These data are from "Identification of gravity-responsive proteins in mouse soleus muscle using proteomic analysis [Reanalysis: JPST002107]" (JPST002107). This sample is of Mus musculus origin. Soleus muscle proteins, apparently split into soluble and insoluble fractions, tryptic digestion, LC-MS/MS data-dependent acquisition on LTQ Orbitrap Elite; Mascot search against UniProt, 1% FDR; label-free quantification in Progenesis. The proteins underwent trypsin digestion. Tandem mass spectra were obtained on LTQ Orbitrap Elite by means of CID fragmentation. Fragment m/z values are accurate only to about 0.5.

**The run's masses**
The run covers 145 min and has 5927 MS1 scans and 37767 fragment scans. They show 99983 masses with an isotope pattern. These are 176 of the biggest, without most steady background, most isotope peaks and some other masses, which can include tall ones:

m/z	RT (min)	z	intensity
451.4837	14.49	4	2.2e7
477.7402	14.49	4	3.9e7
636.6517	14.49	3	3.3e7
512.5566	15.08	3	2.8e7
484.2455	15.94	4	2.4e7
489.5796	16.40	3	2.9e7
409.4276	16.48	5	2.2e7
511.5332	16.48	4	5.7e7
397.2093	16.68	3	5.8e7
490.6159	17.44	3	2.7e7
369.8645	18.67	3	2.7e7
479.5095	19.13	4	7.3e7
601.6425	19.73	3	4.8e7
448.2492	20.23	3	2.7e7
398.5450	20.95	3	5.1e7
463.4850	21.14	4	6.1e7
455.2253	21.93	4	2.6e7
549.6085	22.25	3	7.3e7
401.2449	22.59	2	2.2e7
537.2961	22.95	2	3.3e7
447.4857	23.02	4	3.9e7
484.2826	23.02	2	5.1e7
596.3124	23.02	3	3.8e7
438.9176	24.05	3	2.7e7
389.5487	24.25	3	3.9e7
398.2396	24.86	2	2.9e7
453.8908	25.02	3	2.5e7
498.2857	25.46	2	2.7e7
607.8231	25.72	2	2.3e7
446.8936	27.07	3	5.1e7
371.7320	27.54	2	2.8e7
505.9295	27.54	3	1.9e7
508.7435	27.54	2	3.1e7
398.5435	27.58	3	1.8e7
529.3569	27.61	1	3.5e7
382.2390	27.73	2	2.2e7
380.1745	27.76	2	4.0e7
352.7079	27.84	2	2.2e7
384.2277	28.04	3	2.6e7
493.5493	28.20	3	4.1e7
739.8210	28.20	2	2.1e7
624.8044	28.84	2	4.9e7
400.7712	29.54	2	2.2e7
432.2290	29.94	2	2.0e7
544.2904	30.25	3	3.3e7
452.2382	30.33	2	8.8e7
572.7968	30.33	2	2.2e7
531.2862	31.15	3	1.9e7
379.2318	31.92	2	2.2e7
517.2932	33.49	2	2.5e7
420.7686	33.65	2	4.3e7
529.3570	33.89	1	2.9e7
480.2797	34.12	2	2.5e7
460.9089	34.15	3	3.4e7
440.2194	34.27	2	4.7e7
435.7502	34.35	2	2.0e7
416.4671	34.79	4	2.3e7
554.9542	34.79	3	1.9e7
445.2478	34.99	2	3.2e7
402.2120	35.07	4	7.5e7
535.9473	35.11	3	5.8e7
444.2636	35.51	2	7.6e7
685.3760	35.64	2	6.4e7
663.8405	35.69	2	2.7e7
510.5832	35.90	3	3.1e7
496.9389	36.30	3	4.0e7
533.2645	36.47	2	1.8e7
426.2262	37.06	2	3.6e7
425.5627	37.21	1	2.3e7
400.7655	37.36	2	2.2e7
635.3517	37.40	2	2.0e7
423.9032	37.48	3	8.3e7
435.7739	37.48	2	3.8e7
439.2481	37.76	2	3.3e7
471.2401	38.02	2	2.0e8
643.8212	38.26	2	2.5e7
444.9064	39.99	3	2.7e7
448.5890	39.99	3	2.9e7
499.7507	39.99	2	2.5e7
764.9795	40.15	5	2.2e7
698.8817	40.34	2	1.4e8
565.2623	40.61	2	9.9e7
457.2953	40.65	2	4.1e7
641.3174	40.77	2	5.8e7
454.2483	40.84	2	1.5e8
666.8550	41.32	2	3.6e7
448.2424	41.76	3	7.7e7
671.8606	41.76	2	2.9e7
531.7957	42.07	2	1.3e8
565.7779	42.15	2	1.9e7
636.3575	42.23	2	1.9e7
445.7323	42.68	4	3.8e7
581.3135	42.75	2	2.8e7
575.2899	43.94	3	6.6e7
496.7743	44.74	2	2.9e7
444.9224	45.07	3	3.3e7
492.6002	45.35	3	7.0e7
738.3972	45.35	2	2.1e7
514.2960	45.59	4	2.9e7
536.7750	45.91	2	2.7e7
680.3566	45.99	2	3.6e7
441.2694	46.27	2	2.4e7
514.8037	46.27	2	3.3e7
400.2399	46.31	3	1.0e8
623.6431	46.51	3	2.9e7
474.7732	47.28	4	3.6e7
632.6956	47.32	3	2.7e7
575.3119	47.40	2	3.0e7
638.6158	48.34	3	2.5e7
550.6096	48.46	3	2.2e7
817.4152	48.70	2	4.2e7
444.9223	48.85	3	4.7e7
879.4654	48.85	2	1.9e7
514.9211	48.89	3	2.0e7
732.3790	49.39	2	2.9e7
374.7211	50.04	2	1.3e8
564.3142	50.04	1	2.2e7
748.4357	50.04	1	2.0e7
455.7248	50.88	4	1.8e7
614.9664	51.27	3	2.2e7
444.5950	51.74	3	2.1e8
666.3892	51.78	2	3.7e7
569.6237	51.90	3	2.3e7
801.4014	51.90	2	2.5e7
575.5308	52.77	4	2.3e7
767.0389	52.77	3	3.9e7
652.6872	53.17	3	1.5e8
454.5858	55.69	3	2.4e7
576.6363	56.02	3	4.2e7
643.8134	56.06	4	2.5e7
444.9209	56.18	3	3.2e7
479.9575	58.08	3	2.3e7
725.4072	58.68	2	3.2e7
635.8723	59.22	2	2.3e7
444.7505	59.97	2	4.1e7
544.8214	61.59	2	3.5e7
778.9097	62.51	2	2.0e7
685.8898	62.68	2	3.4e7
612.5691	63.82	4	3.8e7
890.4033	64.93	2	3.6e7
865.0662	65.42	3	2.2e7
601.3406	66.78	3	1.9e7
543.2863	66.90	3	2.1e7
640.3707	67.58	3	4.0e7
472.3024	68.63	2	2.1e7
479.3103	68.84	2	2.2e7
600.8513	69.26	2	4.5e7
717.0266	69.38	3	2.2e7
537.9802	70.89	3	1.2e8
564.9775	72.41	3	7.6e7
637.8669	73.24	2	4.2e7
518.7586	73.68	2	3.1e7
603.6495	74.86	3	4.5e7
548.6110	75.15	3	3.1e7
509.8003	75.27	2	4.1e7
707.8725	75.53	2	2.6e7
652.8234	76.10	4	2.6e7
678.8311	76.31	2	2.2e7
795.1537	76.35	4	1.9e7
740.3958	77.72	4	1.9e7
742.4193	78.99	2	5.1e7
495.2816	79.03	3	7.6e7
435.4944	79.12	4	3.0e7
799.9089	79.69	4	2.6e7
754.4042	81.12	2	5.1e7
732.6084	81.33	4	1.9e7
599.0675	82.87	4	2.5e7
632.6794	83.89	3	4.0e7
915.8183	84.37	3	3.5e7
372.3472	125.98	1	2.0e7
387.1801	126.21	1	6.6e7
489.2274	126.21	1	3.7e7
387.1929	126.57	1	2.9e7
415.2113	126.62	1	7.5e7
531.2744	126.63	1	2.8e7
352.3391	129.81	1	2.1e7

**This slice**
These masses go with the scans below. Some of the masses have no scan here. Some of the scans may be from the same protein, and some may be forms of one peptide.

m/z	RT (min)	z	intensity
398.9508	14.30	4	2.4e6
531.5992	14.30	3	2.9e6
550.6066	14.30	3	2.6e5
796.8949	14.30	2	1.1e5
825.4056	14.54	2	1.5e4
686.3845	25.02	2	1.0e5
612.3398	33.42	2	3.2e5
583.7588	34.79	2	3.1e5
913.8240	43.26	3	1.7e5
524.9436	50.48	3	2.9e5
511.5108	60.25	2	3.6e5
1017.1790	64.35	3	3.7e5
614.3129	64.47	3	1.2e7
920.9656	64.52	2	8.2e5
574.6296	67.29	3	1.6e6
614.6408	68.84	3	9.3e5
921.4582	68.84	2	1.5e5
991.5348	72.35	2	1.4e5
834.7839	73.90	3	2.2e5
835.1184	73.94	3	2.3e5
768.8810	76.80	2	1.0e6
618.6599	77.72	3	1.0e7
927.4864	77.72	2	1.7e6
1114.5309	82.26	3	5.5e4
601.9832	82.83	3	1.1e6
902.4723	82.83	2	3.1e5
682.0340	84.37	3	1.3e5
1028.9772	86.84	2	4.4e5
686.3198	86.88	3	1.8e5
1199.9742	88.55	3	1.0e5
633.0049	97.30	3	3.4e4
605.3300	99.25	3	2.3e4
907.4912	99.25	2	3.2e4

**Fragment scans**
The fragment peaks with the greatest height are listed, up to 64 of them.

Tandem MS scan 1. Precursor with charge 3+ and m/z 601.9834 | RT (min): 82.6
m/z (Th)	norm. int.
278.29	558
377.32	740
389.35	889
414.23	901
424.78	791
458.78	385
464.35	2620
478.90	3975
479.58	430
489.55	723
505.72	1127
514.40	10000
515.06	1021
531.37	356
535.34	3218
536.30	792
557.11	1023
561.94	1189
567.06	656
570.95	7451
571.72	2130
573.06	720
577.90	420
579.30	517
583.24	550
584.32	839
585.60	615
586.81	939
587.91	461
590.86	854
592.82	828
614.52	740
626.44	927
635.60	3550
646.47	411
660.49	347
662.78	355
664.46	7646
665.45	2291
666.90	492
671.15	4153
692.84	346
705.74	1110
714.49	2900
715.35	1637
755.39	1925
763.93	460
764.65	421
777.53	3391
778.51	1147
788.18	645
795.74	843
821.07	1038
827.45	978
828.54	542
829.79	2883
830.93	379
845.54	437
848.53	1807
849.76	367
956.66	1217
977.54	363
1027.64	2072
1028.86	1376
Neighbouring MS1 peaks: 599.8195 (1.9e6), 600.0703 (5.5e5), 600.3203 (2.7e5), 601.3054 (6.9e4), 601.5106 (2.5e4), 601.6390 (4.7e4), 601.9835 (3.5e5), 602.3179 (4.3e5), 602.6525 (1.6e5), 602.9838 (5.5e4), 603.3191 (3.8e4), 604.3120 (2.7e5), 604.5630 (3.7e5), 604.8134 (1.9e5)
Rank 1: TIRPMDIEAIEASVMK [confident, 99%]
Matched peaks:
b9^2 514.40
y6 664.46
b10^2 570.95
b12^2 671.15
b8^2 478.90
b11^2 635.60
y7 777.53
y5 535.34
b6 or b13^2 714.49
b15^2 829.79
y4 464.35
y6 M+1 665.45
b9 1027.64
y8 848.53
b8 956.66
b10-18^2 561.94
y7 M+1 778.51
b7 827.45
b11-18^2 626.44
b7^2 414.23
y7^2 389.35
y14^2 795.74
y5 M+1 536.30
y8^2 424.78
y3 377.32
y9^2 489.55
y2 278.29
b7 M+1 828.54
b14^2 763.93
y6-18 646.47
y9 977.54

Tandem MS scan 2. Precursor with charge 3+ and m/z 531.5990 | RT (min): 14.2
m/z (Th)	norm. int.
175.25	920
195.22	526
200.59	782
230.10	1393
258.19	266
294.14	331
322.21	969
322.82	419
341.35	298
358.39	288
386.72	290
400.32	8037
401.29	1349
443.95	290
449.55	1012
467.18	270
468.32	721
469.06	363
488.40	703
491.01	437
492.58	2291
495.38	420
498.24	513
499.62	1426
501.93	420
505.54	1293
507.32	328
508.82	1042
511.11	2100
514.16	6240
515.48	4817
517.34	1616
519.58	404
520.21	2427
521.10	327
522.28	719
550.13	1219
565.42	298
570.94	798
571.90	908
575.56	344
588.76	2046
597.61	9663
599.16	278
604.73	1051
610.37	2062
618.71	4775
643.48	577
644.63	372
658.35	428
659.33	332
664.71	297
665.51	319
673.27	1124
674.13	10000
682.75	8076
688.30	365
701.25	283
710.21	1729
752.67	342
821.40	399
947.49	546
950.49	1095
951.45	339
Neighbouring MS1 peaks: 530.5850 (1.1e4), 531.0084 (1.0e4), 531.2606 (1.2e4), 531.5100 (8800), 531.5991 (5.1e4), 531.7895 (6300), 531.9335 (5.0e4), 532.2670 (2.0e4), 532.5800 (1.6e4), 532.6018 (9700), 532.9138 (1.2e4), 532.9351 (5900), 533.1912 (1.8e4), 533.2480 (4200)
Rank 1: TQQHYYEKDPKR [confident, 99%]
Matched peaks:
b9^2 597.61
y10^2 682.75
y3 400.32
y4 515.48
y9^2 618.71
b11^2 710.21
b2 230.10
y3 M+1 401.29
y8^2 550.13
b7 950.49
y5^2 322.21
y1 175.25
y7^2 468.32
y5 643.48
b5 658.35
b4 495.38
b6 821.40
b7 M+1 951.45
y6^2 386.72
b3 358.39

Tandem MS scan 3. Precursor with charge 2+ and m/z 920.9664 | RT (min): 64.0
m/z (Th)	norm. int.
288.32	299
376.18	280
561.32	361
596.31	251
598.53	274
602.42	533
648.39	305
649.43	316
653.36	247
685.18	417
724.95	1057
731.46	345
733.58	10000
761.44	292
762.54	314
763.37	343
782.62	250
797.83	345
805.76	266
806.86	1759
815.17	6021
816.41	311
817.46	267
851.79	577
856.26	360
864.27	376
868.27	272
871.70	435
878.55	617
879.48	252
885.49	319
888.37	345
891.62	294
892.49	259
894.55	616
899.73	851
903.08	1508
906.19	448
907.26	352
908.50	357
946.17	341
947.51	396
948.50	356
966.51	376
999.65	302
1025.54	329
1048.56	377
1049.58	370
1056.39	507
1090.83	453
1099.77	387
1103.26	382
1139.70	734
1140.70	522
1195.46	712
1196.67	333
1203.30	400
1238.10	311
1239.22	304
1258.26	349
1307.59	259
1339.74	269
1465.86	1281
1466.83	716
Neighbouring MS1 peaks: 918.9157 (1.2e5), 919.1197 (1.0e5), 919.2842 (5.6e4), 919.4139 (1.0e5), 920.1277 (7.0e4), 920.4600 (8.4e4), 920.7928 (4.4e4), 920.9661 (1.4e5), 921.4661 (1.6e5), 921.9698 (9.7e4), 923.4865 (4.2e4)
Rank 1: VLYPNDNFFEGKELR [confident, 99%]
Matched peaks:
y12^2 733.58
y13^2 815.17
y12 1465.86
y9 1139.70
y12 M+1 1466.83
y7 878.55
y5 602.42
y9 M+1 1140.70
y6 731.46
y8 1025.54
y2 288.32
b3 376.18
y7 M+1 879.48

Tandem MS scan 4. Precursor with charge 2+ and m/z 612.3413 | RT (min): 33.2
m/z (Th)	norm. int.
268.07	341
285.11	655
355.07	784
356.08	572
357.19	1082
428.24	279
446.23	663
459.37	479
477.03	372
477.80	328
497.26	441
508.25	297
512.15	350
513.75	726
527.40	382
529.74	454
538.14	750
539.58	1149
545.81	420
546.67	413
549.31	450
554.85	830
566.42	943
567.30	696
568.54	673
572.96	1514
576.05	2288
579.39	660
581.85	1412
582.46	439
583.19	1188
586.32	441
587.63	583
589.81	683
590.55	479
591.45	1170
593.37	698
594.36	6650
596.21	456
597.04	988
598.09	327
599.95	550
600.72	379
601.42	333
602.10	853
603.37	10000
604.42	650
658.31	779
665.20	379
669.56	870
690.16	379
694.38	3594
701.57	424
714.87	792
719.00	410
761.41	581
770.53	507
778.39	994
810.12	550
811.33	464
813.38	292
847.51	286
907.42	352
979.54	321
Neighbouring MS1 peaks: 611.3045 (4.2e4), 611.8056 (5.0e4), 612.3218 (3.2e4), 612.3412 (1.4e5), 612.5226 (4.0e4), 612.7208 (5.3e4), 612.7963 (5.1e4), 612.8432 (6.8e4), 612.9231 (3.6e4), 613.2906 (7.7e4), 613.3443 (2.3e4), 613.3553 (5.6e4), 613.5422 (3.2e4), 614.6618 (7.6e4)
Rank 1: QRLPAPDEK(+57.02)I [tentative, 60%]
Matched peaks:
prec-18^2 603.37
y9-18^2 539.58
b7 778.39
b5 566.42
y5 658.31
y3 446.23
b2 285.11
b7-17 761.41
b5-17 549.31
b8 907.42
b2-17 268.07
y3-18 428.24

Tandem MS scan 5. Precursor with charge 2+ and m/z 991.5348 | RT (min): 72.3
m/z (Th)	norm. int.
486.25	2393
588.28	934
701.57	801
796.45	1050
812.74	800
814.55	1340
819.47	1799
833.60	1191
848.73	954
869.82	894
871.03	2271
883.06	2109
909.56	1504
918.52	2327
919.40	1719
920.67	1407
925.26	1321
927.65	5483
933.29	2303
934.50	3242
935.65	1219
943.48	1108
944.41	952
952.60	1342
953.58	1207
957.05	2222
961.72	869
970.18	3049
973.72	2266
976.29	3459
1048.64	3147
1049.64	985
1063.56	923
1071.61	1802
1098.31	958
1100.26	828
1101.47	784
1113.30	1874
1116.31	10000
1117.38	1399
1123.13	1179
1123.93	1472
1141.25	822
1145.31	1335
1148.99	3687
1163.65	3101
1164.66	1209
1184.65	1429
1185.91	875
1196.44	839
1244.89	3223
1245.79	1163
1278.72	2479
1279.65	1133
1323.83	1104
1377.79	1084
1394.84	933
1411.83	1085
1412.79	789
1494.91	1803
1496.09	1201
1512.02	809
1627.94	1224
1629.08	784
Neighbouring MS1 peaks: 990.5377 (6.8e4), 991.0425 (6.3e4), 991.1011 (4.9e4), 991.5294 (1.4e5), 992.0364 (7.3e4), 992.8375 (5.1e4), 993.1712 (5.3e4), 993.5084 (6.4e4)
Rank 1: KLLSYVDDEAFIRDVAK [confident, 99%]
Matched peaks:
y16^2 927.65
b8 934.50
y9 1048.64
y10 1163.65
y11 1278.72
b16^2 or y16-18^2 918.52
y15^2 871.03
b7 819.47
y14^2 814.55
y14 1627.94
b8 M+1 935.65
y10 M+1 1164.66
b14^2 833.60
y11 M+1 1279.65
y12 1377.79
y9 M+1 1049.64
y5 or b5-17 588.28
b12 1394.84
b9 1063.56
y6 701.57
y14 M+1 1629.08

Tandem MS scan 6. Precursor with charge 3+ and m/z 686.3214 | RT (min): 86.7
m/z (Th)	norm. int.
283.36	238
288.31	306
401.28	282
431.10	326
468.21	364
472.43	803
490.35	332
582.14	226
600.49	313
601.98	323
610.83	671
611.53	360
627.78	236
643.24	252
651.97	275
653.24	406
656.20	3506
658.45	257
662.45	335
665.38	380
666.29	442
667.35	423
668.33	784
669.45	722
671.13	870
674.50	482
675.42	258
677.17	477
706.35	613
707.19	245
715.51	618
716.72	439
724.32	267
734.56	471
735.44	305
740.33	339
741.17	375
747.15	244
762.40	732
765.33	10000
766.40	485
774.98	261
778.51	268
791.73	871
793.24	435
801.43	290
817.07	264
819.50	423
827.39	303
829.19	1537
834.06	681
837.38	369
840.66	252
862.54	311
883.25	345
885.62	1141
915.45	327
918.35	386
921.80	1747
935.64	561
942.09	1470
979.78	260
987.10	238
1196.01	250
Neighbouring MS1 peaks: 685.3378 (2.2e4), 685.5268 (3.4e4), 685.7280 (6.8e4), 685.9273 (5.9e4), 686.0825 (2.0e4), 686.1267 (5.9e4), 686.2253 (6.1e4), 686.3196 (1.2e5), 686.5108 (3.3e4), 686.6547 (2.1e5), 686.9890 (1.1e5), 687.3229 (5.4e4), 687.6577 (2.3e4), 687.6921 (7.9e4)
Rank 1: STN(+0.98)GDTFLGGEDFDQALLR [fairly confident, 90%]
Matched peaks:
b16^2 829.19
b18^2 942.09
b17^2 885.62
y14^2 791.73
y4 472.43
y11^2 610.83
y6 715.51
b8 837.38
y5 600.49
y7 862.54
y2 288.31
y3 401.28
b7 724.32

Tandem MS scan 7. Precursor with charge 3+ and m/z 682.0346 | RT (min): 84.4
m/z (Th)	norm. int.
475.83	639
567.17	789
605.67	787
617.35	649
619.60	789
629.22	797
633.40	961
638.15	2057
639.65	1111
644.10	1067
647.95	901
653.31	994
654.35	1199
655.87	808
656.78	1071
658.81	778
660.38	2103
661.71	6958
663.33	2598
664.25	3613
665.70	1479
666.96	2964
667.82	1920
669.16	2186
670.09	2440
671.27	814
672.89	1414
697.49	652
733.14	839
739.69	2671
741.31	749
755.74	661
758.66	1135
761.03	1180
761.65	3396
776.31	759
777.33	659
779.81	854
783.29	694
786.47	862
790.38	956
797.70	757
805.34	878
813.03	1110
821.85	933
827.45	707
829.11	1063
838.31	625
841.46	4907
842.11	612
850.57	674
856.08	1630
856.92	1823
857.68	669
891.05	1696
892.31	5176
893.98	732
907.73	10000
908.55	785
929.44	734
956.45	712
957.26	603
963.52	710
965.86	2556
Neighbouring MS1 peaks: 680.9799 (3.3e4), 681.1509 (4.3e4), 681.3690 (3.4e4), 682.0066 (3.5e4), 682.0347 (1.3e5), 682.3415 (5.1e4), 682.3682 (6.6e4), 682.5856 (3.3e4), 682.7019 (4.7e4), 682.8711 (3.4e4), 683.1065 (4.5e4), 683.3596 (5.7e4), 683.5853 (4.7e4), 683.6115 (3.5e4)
Rank 1: (+43.01)-AFTGFIVEADTPGIHIGKK [leaning, 65%]
Matched peaks:
y17^2 892.31
y16^2 841.46
y14^2 739.69
y18^2 965.86
b16^2 856.92
y15^2 813.03
y12^2 or b18^3 633.40
b5 567.17
y9^2 475.83

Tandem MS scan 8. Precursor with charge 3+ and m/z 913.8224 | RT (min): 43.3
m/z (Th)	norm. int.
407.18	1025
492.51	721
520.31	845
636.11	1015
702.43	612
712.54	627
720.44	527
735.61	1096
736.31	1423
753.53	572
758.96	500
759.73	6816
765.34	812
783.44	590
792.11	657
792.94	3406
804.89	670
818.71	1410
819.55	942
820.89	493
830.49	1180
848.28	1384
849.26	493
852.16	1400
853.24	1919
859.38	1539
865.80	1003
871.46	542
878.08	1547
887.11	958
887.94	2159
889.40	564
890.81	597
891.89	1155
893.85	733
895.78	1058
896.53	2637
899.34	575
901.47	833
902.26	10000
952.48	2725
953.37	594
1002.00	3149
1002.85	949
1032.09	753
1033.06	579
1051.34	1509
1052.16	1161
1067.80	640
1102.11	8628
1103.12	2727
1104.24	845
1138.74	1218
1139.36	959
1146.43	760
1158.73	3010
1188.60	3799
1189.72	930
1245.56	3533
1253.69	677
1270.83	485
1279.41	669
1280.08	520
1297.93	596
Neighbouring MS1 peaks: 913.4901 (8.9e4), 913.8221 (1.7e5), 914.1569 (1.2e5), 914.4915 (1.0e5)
Rank 1: QGTHITVVAHSR(+0.98)PVGHC(+57.02)LEAAAVLSK [doubtful, 30%]
Matched peaks:
y21^2 1102.11
b23-18^2 or b23-17^2 1188.60
y19^2 1002.00
y22^2 1158.73
y18^2 952.48
y23^3 818.71
y24^3 852.16
y16^2 848.28
b22-18^2 1138.74
b4-17 407.18
b5-17 520.31
y9 901.47
b19-18^2 1032.09
b24^2 1253.69
y15^2 804.89
b9-18 889.40
b7-17 720.44

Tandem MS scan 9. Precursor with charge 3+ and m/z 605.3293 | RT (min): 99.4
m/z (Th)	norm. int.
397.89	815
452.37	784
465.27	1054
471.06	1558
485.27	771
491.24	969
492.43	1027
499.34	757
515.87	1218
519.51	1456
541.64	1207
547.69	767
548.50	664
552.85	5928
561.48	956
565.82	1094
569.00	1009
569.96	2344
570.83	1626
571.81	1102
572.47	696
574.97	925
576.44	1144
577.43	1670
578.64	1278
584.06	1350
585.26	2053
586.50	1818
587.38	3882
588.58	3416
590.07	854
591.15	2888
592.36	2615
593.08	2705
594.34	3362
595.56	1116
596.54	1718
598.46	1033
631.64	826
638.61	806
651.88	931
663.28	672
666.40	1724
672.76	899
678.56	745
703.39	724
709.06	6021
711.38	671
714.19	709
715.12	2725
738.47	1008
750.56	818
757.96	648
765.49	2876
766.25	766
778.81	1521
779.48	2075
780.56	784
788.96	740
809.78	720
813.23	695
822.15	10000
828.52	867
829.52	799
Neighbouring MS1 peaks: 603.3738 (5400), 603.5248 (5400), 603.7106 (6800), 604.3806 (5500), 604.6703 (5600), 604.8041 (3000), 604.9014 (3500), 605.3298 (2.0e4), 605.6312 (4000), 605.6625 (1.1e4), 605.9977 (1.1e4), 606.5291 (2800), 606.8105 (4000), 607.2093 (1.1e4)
Rank 1: (+43.01)-QLLNC(+57.02)LHIITLYNR [fairly confident, 85%]
Matched peaks:
y13^2 822.15
y11^2 709.06
y12^2 765.49
y6 779.48
y5 666.40
y10^2 651.88
b9^2 574.97
y3 452.37
y6 M+1 780.56

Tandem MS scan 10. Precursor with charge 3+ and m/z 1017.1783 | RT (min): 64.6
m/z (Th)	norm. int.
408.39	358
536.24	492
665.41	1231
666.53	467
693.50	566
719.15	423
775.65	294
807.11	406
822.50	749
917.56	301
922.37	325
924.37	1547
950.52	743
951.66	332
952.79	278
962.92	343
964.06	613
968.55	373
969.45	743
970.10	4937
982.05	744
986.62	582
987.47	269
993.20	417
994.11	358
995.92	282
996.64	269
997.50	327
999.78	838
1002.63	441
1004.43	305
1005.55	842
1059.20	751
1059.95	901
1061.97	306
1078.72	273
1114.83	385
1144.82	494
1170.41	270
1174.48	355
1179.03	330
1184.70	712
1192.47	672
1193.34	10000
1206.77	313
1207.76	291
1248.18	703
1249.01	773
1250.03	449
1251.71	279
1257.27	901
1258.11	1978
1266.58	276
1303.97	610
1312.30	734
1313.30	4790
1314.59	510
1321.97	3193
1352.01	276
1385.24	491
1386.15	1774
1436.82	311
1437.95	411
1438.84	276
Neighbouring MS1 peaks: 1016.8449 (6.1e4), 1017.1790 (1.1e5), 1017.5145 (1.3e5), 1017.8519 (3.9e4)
Rank 1: AAHKQEPGLGFSFELTEQQKEFQATAR isolated at M+1 [leaning, 80%]
Matched peaks:
b6 665.41
y22^2 1257.27
y18^2 1059.20
y7 822.50
y8 950.52
y6 693.50
b5 536.24
y24^2 1385.24
b6 M+1 666.53
b26^2 1437.95
b15^2 807.11
b4 408.39
y8 M+1 951.66
y12 1436.82
y13^2 775.65
y9 1078.72

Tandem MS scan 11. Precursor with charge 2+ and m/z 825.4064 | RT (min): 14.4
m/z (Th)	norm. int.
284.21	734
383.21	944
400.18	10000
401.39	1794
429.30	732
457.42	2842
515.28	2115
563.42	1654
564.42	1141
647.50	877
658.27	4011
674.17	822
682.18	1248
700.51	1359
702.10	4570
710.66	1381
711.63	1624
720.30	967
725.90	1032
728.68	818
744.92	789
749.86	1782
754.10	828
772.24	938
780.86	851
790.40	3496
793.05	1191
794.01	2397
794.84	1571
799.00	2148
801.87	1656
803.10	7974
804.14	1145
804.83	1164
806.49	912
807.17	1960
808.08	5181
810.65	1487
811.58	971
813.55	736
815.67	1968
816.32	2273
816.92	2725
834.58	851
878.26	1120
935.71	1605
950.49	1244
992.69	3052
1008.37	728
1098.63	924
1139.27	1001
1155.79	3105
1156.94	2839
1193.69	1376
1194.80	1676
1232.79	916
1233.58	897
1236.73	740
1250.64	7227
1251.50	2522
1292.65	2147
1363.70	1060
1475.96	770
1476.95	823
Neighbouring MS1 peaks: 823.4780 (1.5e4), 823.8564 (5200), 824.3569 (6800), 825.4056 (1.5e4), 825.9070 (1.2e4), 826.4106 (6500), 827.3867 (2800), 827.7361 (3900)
Compared with scan 2, the neutral mass is about 57.02 Da heavier. Recurring here: scan 2's b5, b7, y3 and y4. Shifted by that mass: scan 2's y5 to 700.51.
Rank 1: TQQHYYEK(+57.02)DPKR [leaning, 70%]
Matched peaks:
y3 400.18
b9 1250.64
y10-18^2 702.10
b5 658.27
y8 1155.79
y7 992.69
y8 M+1 1156.94
b9 M+1 1251.50
prec-18^2 816.32
y9 1292.65
y4 515.28
y5 700.51
b7 950.49
y3-17 383.21
b11 M+1 1476.95
b11 1475.96

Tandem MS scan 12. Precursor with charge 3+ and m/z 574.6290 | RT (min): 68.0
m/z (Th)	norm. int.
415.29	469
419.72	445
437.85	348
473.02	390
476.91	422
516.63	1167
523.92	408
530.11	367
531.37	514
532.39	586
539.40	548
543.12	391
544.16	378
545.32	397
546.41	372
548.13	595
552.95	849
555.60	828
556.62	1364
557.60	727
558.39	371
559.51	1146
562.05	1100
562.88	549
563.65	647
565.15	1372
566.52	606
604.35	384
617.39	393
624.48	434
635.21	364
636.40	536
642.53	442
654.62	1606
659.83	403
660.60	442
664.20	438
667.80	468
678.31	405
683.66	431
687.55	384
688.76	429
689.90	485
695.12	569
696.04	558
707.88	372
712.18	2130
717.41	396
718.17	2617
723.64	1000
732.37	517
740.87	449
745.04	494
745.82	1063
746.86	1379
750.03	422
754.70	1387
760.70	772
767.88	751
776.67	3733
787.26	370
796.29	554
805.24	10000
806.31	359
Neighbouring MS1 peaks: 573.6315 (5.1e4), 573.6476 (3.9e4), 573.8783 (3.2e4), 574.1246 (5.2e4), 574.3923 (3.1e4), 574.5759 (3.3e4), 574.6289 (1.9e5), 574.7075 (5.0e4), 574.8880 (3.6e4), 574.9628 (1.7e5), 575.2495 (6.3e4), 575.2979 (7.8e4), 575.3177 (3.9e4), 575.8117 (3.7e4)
Rank 1: IGEDYISD(+57.02)LDQLRK [doubtful, 35%]; alternatively IGEDYISDLD(+57.02)QLRK [doubtful, 10%]
Matched peaks (top candidate):
y13^2 805.24
y12^2 776.67
y11^2 712.18
y10^2 654.62
y8^2 516.63

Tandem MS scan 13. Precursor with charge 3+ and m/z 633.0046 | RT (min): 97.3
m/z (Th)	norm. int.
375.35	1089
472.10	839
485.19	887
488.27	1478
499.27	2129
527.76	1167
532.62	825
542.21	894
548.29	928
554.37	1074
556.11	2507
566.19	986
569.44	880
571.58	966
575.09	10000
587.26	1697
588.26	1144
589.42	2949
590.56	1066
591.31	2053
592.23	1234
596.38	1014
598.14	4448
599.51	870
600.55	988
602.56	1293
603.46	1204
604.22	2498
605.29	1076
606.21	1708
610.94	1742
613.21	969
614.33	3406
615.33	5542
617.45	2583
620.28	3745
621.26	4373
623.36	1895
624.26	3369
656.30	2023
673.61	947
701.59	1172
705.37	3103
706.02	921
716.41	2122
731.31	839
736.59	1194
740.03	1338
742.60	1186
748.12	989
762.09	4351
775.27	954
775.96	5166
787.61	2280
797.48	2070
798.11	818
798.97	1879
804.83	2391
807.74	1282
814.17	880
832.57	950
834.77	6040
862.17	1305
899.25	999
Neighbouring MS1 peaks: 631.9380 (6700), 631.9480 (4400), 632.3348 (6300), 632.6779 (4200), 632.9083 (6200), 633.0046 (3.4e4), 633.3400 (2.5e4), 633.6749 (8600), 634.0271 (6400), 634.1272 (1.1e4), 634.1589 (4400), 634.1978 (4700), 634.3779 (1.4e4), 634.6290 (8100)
Rank 1: not identified

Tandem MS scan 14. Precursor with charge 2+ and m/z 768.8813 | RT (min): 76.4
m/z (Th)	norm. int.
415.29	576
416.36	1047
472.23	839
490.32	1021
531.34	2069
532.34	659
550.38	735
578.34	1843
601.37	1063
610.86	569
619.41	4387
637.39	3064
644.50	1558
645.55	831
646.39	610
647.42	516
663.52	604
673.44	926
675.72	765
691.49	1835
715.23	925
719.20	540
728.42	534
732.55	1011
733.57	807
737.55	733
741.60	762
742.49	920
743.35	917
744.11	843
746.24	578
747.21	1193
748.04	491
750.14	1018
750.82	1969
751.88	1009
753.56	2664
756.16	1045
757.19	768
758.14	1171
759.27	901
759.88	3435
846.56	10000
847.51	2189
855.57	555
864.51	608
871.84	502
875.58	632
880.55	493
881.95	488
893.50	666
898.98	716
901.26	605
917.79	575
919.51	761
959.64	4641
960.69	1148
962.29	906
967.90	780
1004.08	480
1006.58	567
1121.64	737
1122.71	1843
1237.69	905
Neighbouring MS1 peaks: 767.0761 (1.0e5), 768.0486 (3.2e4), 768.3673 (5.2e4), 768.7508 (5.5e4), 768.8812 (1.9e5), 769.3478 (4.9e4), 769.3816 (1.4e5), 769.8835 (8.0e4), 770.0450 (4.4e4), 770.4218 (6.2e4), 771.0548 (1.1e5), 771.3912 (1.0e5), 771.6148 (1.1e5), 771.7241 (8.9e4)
Rank 1: IGEDYISDLDQLR [confident, 99%]
Matched peaks:
y7 846.56
y8 959.64
y10^2 619.41
prec-18^2 759.88
y7 M+1 847.51
y4 531.34
b5 578.34
y9 1122.71
b6 691.49
y5 644.50
y8 M+1 960.69
y3 416.36
b6-18 673.44
y6-17 742.49
y10 1237.69
y5 M+1 645.55
y6-18 741.60
b10 1121.64
a5 550.38
b8 893.50
y4 M+1 532.34
b8-18 875.58
a6 663.52
b4 415.29
b9 1006.58

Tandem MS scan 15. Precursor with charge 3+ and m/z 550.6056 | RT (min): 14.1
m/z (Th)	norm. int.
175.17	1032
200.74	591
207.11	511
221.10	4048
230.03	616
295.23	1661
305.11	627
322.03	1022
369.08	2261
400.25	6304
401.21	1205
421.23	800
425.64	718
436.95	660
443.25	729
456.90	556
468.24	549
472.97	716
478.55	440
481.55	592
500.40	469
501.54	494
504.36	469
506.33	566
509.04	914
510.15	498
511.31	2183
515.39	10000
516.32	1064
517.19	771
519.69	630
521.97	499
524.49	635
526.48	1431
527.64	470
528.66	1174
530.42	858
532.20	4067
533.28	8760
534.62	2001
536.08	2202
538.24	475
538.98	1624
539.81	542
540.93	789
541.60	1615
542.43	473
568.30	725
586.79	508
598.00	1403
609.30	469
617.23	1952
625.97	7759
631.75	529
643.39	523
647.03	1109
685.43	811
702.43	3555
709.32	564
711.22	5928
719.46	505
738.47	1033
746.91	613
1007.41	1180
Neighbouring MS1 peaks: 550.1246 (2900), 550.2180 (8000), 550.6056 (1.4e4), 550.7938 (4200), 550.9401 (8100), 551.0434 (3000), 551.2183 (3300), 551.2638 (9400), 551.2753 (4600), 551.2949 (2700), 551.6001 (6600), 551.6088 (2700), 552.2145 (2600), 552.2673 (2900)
Relative to scan 2, the neutral mass is about 57.02 Da heavier. Recurring here: scan 2's b2, y1, y3, y4, y5 and y7^2. Moved by the same mass, divided by the ion's charge: that scan's b7 to 1007.41, b9^2 to 625.97, b11^2 to 738.47, y9^2 to 647.03, y10^2 to 711.22.
Rank 1: TQQH(+57.02)YYEKDPKR [leaning, 65%]; alternatively TQQHYYE(+57.02)KDPKR [doubtful, 5%]
Matched peaks (top candidate):
y4 515.39
b9^2 625.97
y3 400.25
y10^2 711.22
y3 M+1 401.21
b7 1007.41
y9^2 647.03
y4 M+1 516.32
b11^2 738.47
y1 175.17
b8^2 568.30
b2 230.03
y3^2 200.74
y7^2 468.24
y5 643.39
b7^2 504.36

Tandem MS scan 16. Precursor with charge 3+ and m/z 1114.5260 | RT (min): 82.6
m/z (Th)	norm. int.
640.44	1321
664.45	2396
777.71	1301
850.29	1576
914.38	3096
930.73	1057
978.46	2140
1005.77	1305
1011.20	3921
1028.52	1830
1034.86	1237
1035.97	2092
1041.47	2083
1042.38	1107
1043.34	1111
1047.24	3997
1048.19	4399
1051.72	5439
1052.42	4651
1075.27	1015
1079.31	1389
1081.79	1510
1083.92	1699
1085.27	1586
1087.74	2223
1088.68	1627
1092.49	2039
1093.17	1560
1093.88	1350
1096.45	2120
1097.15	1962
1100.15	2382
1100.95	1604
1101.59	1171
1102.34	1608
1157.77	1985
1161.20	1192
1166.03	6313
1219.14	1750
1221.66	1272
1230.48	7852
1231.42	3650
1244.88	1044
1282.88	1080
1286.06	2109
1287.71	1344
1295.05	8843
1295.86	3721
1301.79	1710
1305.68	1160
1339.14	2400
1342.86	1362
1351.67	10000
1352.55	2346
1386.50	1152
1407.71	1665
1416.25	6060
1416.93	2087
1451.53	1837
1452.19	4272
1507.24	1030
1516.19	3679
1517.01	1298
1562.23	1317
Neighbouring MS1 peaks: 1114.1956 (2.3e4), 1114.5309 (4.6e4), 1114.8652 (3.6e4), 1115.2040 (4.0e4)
Rank 1: FYEAELEELDFQGATEESRQHIN(+0.98)TWVAK [doubtful, 35%]; alternatively FYEAELEELDFQGATEESRQ(+0.98)HINTWVAK [doubtful, 30%]; alternatively FYEAELEELDFQGATEESR(+0.98)QHINTWVAK [doubtful, 10%]; alternatively FYEAELEELDFQ(+0.98)GATEESRQHINTWVAK [doubtful, 5%]
Matched peaks (top candidate):
y23^2 1351.67
y22^2 1295.05
y21^2 1230.48
y20^2 1166.03
y24^2 1416.25
y18^2 1051.72
y25^2 1452.19
y26^3 or b8 1011.20
y26^2 1516.19
y16^2 914.38
y17^2 978.46
y14^2 850.29
b5 640.44
y21-18^2 or b10-18 1221.66
b11 1386.50

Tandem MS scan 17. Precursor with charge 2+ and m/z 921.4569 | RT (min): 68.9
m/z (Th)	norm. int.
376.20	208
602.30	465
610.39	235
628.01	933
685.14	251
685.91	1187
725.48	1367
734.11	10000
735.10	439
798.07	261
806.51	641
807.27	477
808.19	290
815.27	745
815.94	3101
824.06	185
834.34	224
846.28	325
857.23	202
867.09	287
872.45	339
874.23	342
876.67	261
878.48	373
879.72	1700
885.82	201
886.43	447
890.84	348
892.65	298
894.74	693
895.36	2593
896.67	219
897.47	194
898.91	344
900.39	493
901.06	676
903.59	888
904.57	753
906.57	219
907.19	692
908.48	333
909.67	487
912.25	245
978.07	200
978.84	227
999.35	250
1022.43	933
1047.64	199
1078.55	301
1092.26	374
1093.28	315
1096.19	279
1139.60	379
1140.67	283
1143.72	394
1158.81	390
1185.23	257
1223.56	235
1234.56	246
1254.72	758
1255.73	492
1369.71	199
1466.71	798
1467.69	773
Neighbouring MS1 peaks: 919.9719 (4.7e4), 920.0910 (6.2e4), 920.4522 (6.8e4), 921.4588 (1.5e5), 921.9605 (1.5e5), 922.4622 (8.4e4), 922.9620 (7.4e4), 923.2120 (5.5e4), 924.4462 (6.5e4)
Against scan 3, this peptide measures about 0.98 Da heavier. Shared peaks include that scan's b3, y5, y7 and y9.
Rank 1: VLYPN(+0.98)DNFFEGKELR [fairly confident, 85%]; alternatively VLYPNDN(+0.98)FFEGKELR [doubtful, 10%]
Matched peaks (top candidate):
y12^2 734.11
y10^2 628.01
y12 1466.71
y12 M+1 1467.69
y10 1254.72
y10 M+1 1255.73
y5 602.30
y9 1139.60
y7 878.48
y9 M+1 1140.67
b10-17 1223.56
b3 376.20
y11 1369.71

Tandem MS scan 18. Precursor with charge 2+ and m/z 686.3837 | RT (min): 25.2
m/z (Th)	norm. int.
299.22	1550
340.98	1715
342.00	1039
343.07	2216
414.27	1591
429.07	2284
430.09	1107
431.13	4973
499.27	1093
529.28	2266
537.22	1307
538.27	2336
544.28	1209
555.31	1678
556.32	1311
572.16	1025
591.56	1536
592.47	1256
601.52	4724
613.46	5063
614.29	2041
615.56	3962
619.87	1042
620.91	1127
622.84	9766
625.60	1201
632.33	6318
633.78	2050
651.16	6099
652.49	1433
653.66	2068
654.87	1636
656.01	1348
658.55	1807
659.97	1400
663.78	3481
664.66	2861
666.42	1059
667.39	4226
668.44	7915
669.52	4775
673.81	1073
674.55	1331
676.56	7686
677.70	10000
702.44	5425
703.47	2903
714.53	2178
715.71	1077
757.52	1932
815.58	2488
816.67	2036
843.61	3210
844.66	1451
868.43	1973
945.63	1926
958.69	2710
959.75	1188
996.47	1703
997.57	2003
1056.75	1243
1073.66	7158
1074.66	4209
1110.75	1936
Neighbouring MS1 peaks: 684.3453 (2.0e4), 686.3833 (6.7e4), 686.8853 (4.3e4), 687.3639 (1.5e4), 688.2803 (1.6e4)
Rank 1: (+57.02)-LKDDEVAQLRK [leaning, 65%]; alternatively LK(+57.02)DDEVAQLRK [doubtful, 10%]
Matched peaks (top candidate):
prec-18^2 677.70
y9 1073.66
b10^2 613.46
y10^2 601.52
y9 M+1 1074.66
y5 615.56
y7 843.61
y8 958.69
b4 529.28
y6 714.53
b6 757.52
b5 658.55
b3 414.27
b2 299.22
y7 M+1 844.66
y4 544.28
y8 M+1 959.75
y6 M+1 715.71

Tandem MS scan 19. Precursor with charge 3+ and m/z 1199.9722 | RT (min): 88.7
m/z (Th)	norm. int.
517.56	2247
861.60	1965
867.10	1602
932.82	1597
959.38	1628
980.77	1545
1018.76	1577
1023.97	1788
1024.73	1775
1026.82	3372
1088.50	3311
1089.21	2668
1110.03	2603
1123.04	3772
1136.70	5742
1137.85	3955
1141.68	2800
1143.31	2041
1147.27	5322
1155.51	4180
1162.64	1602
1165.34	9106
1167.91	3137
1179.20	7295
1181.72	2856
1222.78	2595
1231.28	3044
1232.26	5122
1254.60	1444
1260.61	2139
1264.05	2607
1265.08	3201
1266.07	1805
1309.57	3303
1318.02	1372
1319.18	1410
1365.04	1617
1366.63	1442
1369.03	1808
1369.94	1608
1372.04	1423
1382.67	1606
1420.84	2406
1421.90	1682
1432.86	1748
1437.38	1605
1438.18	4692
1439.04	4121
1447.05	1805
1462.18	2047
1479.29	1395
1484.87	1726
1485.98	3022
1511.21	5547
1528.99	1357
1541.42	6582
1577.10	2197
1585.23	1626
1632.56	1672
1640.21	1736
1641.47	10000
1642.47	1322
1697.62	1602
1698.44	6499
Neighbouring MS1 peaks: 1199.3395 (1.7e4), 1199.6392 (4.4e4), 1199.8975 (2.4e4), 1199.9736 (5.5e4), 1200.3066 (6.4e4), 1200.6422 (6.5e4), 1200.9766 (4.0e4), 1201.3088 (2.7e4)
Rank 1: LIASVADDEAAVPNNKITVVGVGQVGM(+15.99)AC(+57.02)AISILGK isolated at M+1 [tentative, 50%]; alternatively LIASVADDEAAVPNN(+0.98)KITVVGVGQVGM(+15.99)AC(+57.02)AISILGK [doubtful, 15%]; alternatively LIASVADDEAAVPNNKITVVGVGQ(+0.98)VGM(+15.99)AC(+57.02)AISILGK [doubtful, 10%]; alternatively LIASVADDEAAVPN(+0.98)NKITVVGVGQVGM(+15.99)AC(+57.02)AISILGK [doubtful, 10%]
Matched peaks (top candidate):
y11 1136.70
b12 1155.51
y11 M+1 1137.85
b25^2 1231.28
b24^2 1181.72
b22^2 1089.21
y14 1420.84
y5 517.56
y8 or b17^2 861.60
b28^2 1369.03
y14 M+1 1421.90
b34^2 1697.62
b14 1366.63

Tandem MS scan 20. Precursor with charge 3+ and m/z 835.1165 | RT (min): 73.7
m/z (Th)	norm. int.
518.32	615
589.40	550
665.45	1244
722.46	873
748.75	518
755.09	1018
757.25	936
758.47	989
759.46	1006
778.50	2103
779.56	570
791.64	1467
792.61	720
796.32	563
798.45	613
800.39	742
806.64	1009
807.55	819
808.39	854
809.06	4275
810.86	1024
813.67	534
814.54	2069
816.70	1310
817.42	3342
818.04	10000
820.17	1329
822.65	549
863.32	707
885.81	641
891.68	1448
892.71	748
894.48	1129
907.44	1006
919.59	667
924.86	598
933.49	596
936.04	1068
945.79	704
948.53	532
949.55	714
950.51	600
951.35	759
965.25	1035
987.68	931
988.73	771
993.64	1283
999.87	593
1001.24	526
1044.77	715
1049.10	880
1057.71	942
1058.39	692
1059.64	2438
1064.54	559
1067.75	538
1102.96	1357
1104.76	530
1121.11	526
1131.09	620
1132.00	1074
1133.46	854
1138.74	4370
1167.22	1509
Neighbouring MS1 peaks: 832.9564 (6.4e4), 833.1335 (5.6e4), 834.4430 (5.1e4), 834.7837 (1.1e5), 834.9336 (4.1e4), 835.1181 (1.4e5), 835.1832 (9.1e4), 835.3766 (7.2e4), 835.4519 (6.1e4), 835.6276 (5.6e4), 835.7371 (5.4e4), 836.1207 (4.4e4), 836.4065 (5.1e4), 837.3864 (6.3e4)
Rank 1: GIAFEDVRVPK(+58.01)ENVLIGEGAGFK [doubtful, 35%]
Matched peaks:
y8 778.50
y21^2 1167.22
y9 891.68
y18^2 993.64
y7 665.45
y20^2 1132.00
y17^2 936.04
y20^3 755.09
b9 987.68
y15^2 808.39
y9 M+1 892.71
y19^2 1058.39
b5 518.32
y8 M+1 779.56
y11 1104.76

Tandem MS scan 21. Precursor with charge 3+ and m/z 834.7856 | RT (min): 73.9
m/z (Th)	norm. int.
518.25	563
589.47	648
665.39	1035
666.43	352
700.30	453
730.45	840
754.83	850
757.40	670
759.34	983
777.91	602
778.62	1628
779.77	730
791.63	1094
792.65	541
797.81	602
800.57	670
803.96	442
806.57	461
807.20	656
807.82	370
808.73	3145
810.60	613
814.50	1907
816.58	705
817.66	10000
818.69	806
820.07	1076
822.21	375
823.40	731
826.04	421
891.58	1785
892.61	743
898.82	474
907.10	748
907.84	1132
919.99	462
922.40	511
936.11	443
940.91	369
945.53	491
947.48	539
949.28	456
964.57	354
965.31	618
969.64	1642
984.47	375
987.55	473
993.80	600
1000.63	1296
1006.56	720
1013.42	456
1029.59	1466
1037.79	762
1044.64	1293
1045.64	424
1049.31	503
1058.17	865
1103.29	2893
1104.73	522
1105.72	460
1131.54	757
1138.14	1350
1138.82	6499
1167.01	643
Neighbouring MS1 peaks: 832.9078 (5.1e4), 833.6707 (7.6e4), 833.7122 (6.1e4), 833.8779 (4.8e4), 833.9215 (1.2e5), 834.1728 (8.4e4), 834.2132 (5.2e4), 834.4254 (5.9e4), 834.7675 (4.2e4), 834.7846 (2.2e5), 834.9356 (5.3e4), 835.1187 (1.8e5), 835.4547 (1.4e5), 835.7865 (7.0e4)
Rank 1: (+57.02)-GIAFEDVRVPKENVLIGEGAGFK [doubtful, 35%]
Matched peaks:
y9 891.58
y8 778.62
y21^2 1138.14
b9 1044.64
y7 665.39
y21^3 759.34
y17^2 907.10
y9 M+1 892.61
y11 1104.73
b8 945.53
y11 M+1 1105.72
b9 M+1 1045.64
y18^2 964.57
y7 M+1 666.43

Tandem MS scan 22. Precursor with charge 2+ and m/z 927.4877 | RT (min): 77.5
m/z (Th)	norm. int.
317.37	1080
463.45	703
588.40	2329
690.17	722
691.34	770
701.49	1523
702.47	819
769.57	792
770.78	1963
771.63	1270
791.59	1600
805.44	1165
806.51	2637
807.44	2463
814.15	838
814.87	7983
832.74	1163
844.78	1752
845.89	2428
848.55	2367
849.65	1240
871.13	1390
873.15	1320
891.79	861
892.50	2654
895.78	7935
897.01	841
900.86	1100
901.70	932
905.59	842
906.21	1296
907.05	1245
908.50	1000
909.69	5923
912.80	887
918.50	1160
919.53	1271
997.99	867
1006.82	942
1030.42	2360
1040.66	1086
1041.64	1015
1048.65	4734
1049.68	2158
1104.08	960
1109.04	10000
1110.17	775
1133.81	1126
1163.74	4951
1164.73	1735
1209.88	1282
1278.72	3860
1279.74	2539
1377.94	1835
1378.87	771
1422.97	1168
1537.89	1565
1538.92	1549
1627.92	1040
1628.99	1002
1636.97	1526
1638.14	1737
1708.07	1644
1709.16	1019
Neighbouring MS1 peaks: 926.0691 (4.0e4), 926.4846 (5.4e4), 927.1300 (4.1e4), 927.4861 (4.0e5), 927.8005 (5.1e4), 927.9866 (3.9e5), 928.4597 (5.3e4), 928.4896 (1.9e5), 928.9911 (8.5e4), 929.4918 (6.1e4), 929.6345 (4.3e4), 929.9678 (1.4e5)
Against scan 5, the neutral mass is about 128.09 Da lighter. Shared peaks include scan 5's y6, y9, y10, y11, y12, y14, y14^2 and y15^2. Moved by the same mass, divided by the ion's charge: that scan's b7 to 691.34 (b6 here), b8 to 806.51 (b7 here), b14^2 to 769.57 (b13^2 here).
Rank 1: LLSYVDDEAFIRDVAK [confident, 99%]
Matched peaks:
y14^2 814.87
y10 1163.74
y9 1048.65
y11 1278.72
b7 806.51
y11 M+1 1279.74
y7 848.55
y5 588.40
y9 M+1 1049.68
y12 1377.94
b14 M+1 1638.14
y10 M+1 1164.73
b15 1708.07
b13 1537.89
b13 M+1 1538.92
b14 1636.97
y6 701.49
y15^2 871.13
y7 M+1 849.65
b12 1422.97
prec-18^2 918.50
y3 317.37
y14 1627.92
b15 M+1 1709.16
y14 M+1 1628.99
y6 M+1 702.47
b13^2 769.57
y12 M+1 1378.87
b6 691.34

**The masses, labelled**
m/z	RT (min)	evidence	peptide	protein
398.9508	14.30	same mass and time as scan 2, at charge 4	TQQHYYEKDPKR	Pygm
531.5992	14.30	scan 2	TQQHYYEKDPKR	Pygm
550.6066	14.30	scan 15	TQQH(+57.02)YYEKDPKR (uncertain)	Pygm, if the peptide is right
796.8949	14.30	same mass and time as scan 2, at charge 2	TQQHYYEKDPKR	Pygm
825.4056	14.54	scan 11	TQQHYYEK(+57.02)DPKR (uncertain)	Pygm, if the peptide is right
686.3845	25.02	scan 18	(+57.02)-LKDDEVAQLRK (uncertain)	Ldhb, if the peptide is right
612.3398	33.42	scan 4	QRLPAPDEK(+57.02)I (uncertain)	Pygm, if the peptide is right
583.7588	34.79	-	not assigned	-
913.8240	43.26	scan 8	QGTHITVVAHSR(+0.98)PVGHC(+57.02)LEAAAVLSK (only a guess)	Pdhb, if the peptide is right
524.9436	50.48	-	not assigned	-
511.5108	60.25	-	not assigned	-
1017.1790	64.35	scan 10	AAHKQEPGLGFSFELTEQQKEFQATAR isolated at M+1 (uncertain)	Acadm, if the peptide is right
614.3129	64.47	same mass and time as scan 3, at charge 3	VLYPNDNFFEGKELR	Pygm (or a close relative)
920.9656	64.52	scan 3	VLYPNDNFFEGKELR	Pygm (or a close relative)
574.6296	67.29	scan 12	IGEDYISD(+57.02)LDQLRK (only a guess)	Pygm, if the peptide is right
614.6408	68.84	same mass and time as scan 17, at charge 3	VLYPN(+0.98)DNFFEGKELR (site uncertain)	Pygm (or a close relative)
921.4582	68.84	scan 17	VLYPN(+0.98)DNFFEGKELR (site uncertain)	Pygm (or a close relative)
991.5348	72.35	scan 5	KLLSYVDDEAFIRDVAK	Pygm
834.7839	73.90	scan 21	(+57.02)-GIAFEDVRVPKENVLIGEGAGFK (only a guess)	Acadm, if the peptide is right
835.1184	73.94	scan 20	GIAFEDVRVPK(+58.01)ENVLIGEGAGFK (only a guess)	Acadm, if the peptide is right
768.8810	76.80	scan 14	IGEDYISDLDQLR	Pygm
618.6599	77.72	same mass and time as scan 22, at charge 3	LLSYVDDEAFIRDVAK	Pygm
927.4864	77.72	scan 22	LLSYVDDEAFIRDVAK	Pygm
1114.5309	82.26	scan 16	FYEAELEELDFQGATEESRQHIN(+0.98)TWVAK (only a guess)	Serpinb6, if the peptide is right
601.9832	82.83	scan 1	TIRPMDIEAIEASVMK	Pdhb
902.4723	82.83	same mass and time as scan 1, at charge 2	TIRPMDIEAIEASVMK	Pdhb
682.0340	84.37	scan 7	(+43.01)-AFTGFIVEADTPGIHIGKK (uncertain)	Acadm, if the peptide is right
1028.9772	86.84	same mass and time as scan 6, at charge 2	STN(+0.98)GDTFLGGEDFDQALLR	Hspa9
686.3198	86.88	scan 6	STN(+0.98)GDTFLGGEDFDQALLR	Hspa9
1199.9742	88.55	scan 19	LIASVADDEAAVPNNKITVVGVGQVGM(+15.99)AC(+57.02)AISILGK isolated at M+1 (only a guess)	Ldhb, if the peptide is right
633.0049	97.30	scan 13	not assigned	-
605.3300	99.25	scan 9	(+43.01)-QLLNC(+57.02)LHIITLYNR	Pygm (or a close relative)
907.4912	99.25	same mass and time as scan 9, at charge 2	(+43.01)-QLLNC(+57.02)LHIITLYNR	Pygm (or a close relative)

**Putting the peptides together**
- Scans 2, 3, 5, 9, 14, 17 and 22: 6 peptides of Glycogen phosphorylase, muscle form (Pygm, Q9WUB3). These scans cover residues 71-82, 279-293, 508-537 and 577-590 of its 842 residues. 2 of the peptides could also come from a close relative. Scans 4, 11, 12 and 15 may belong here too.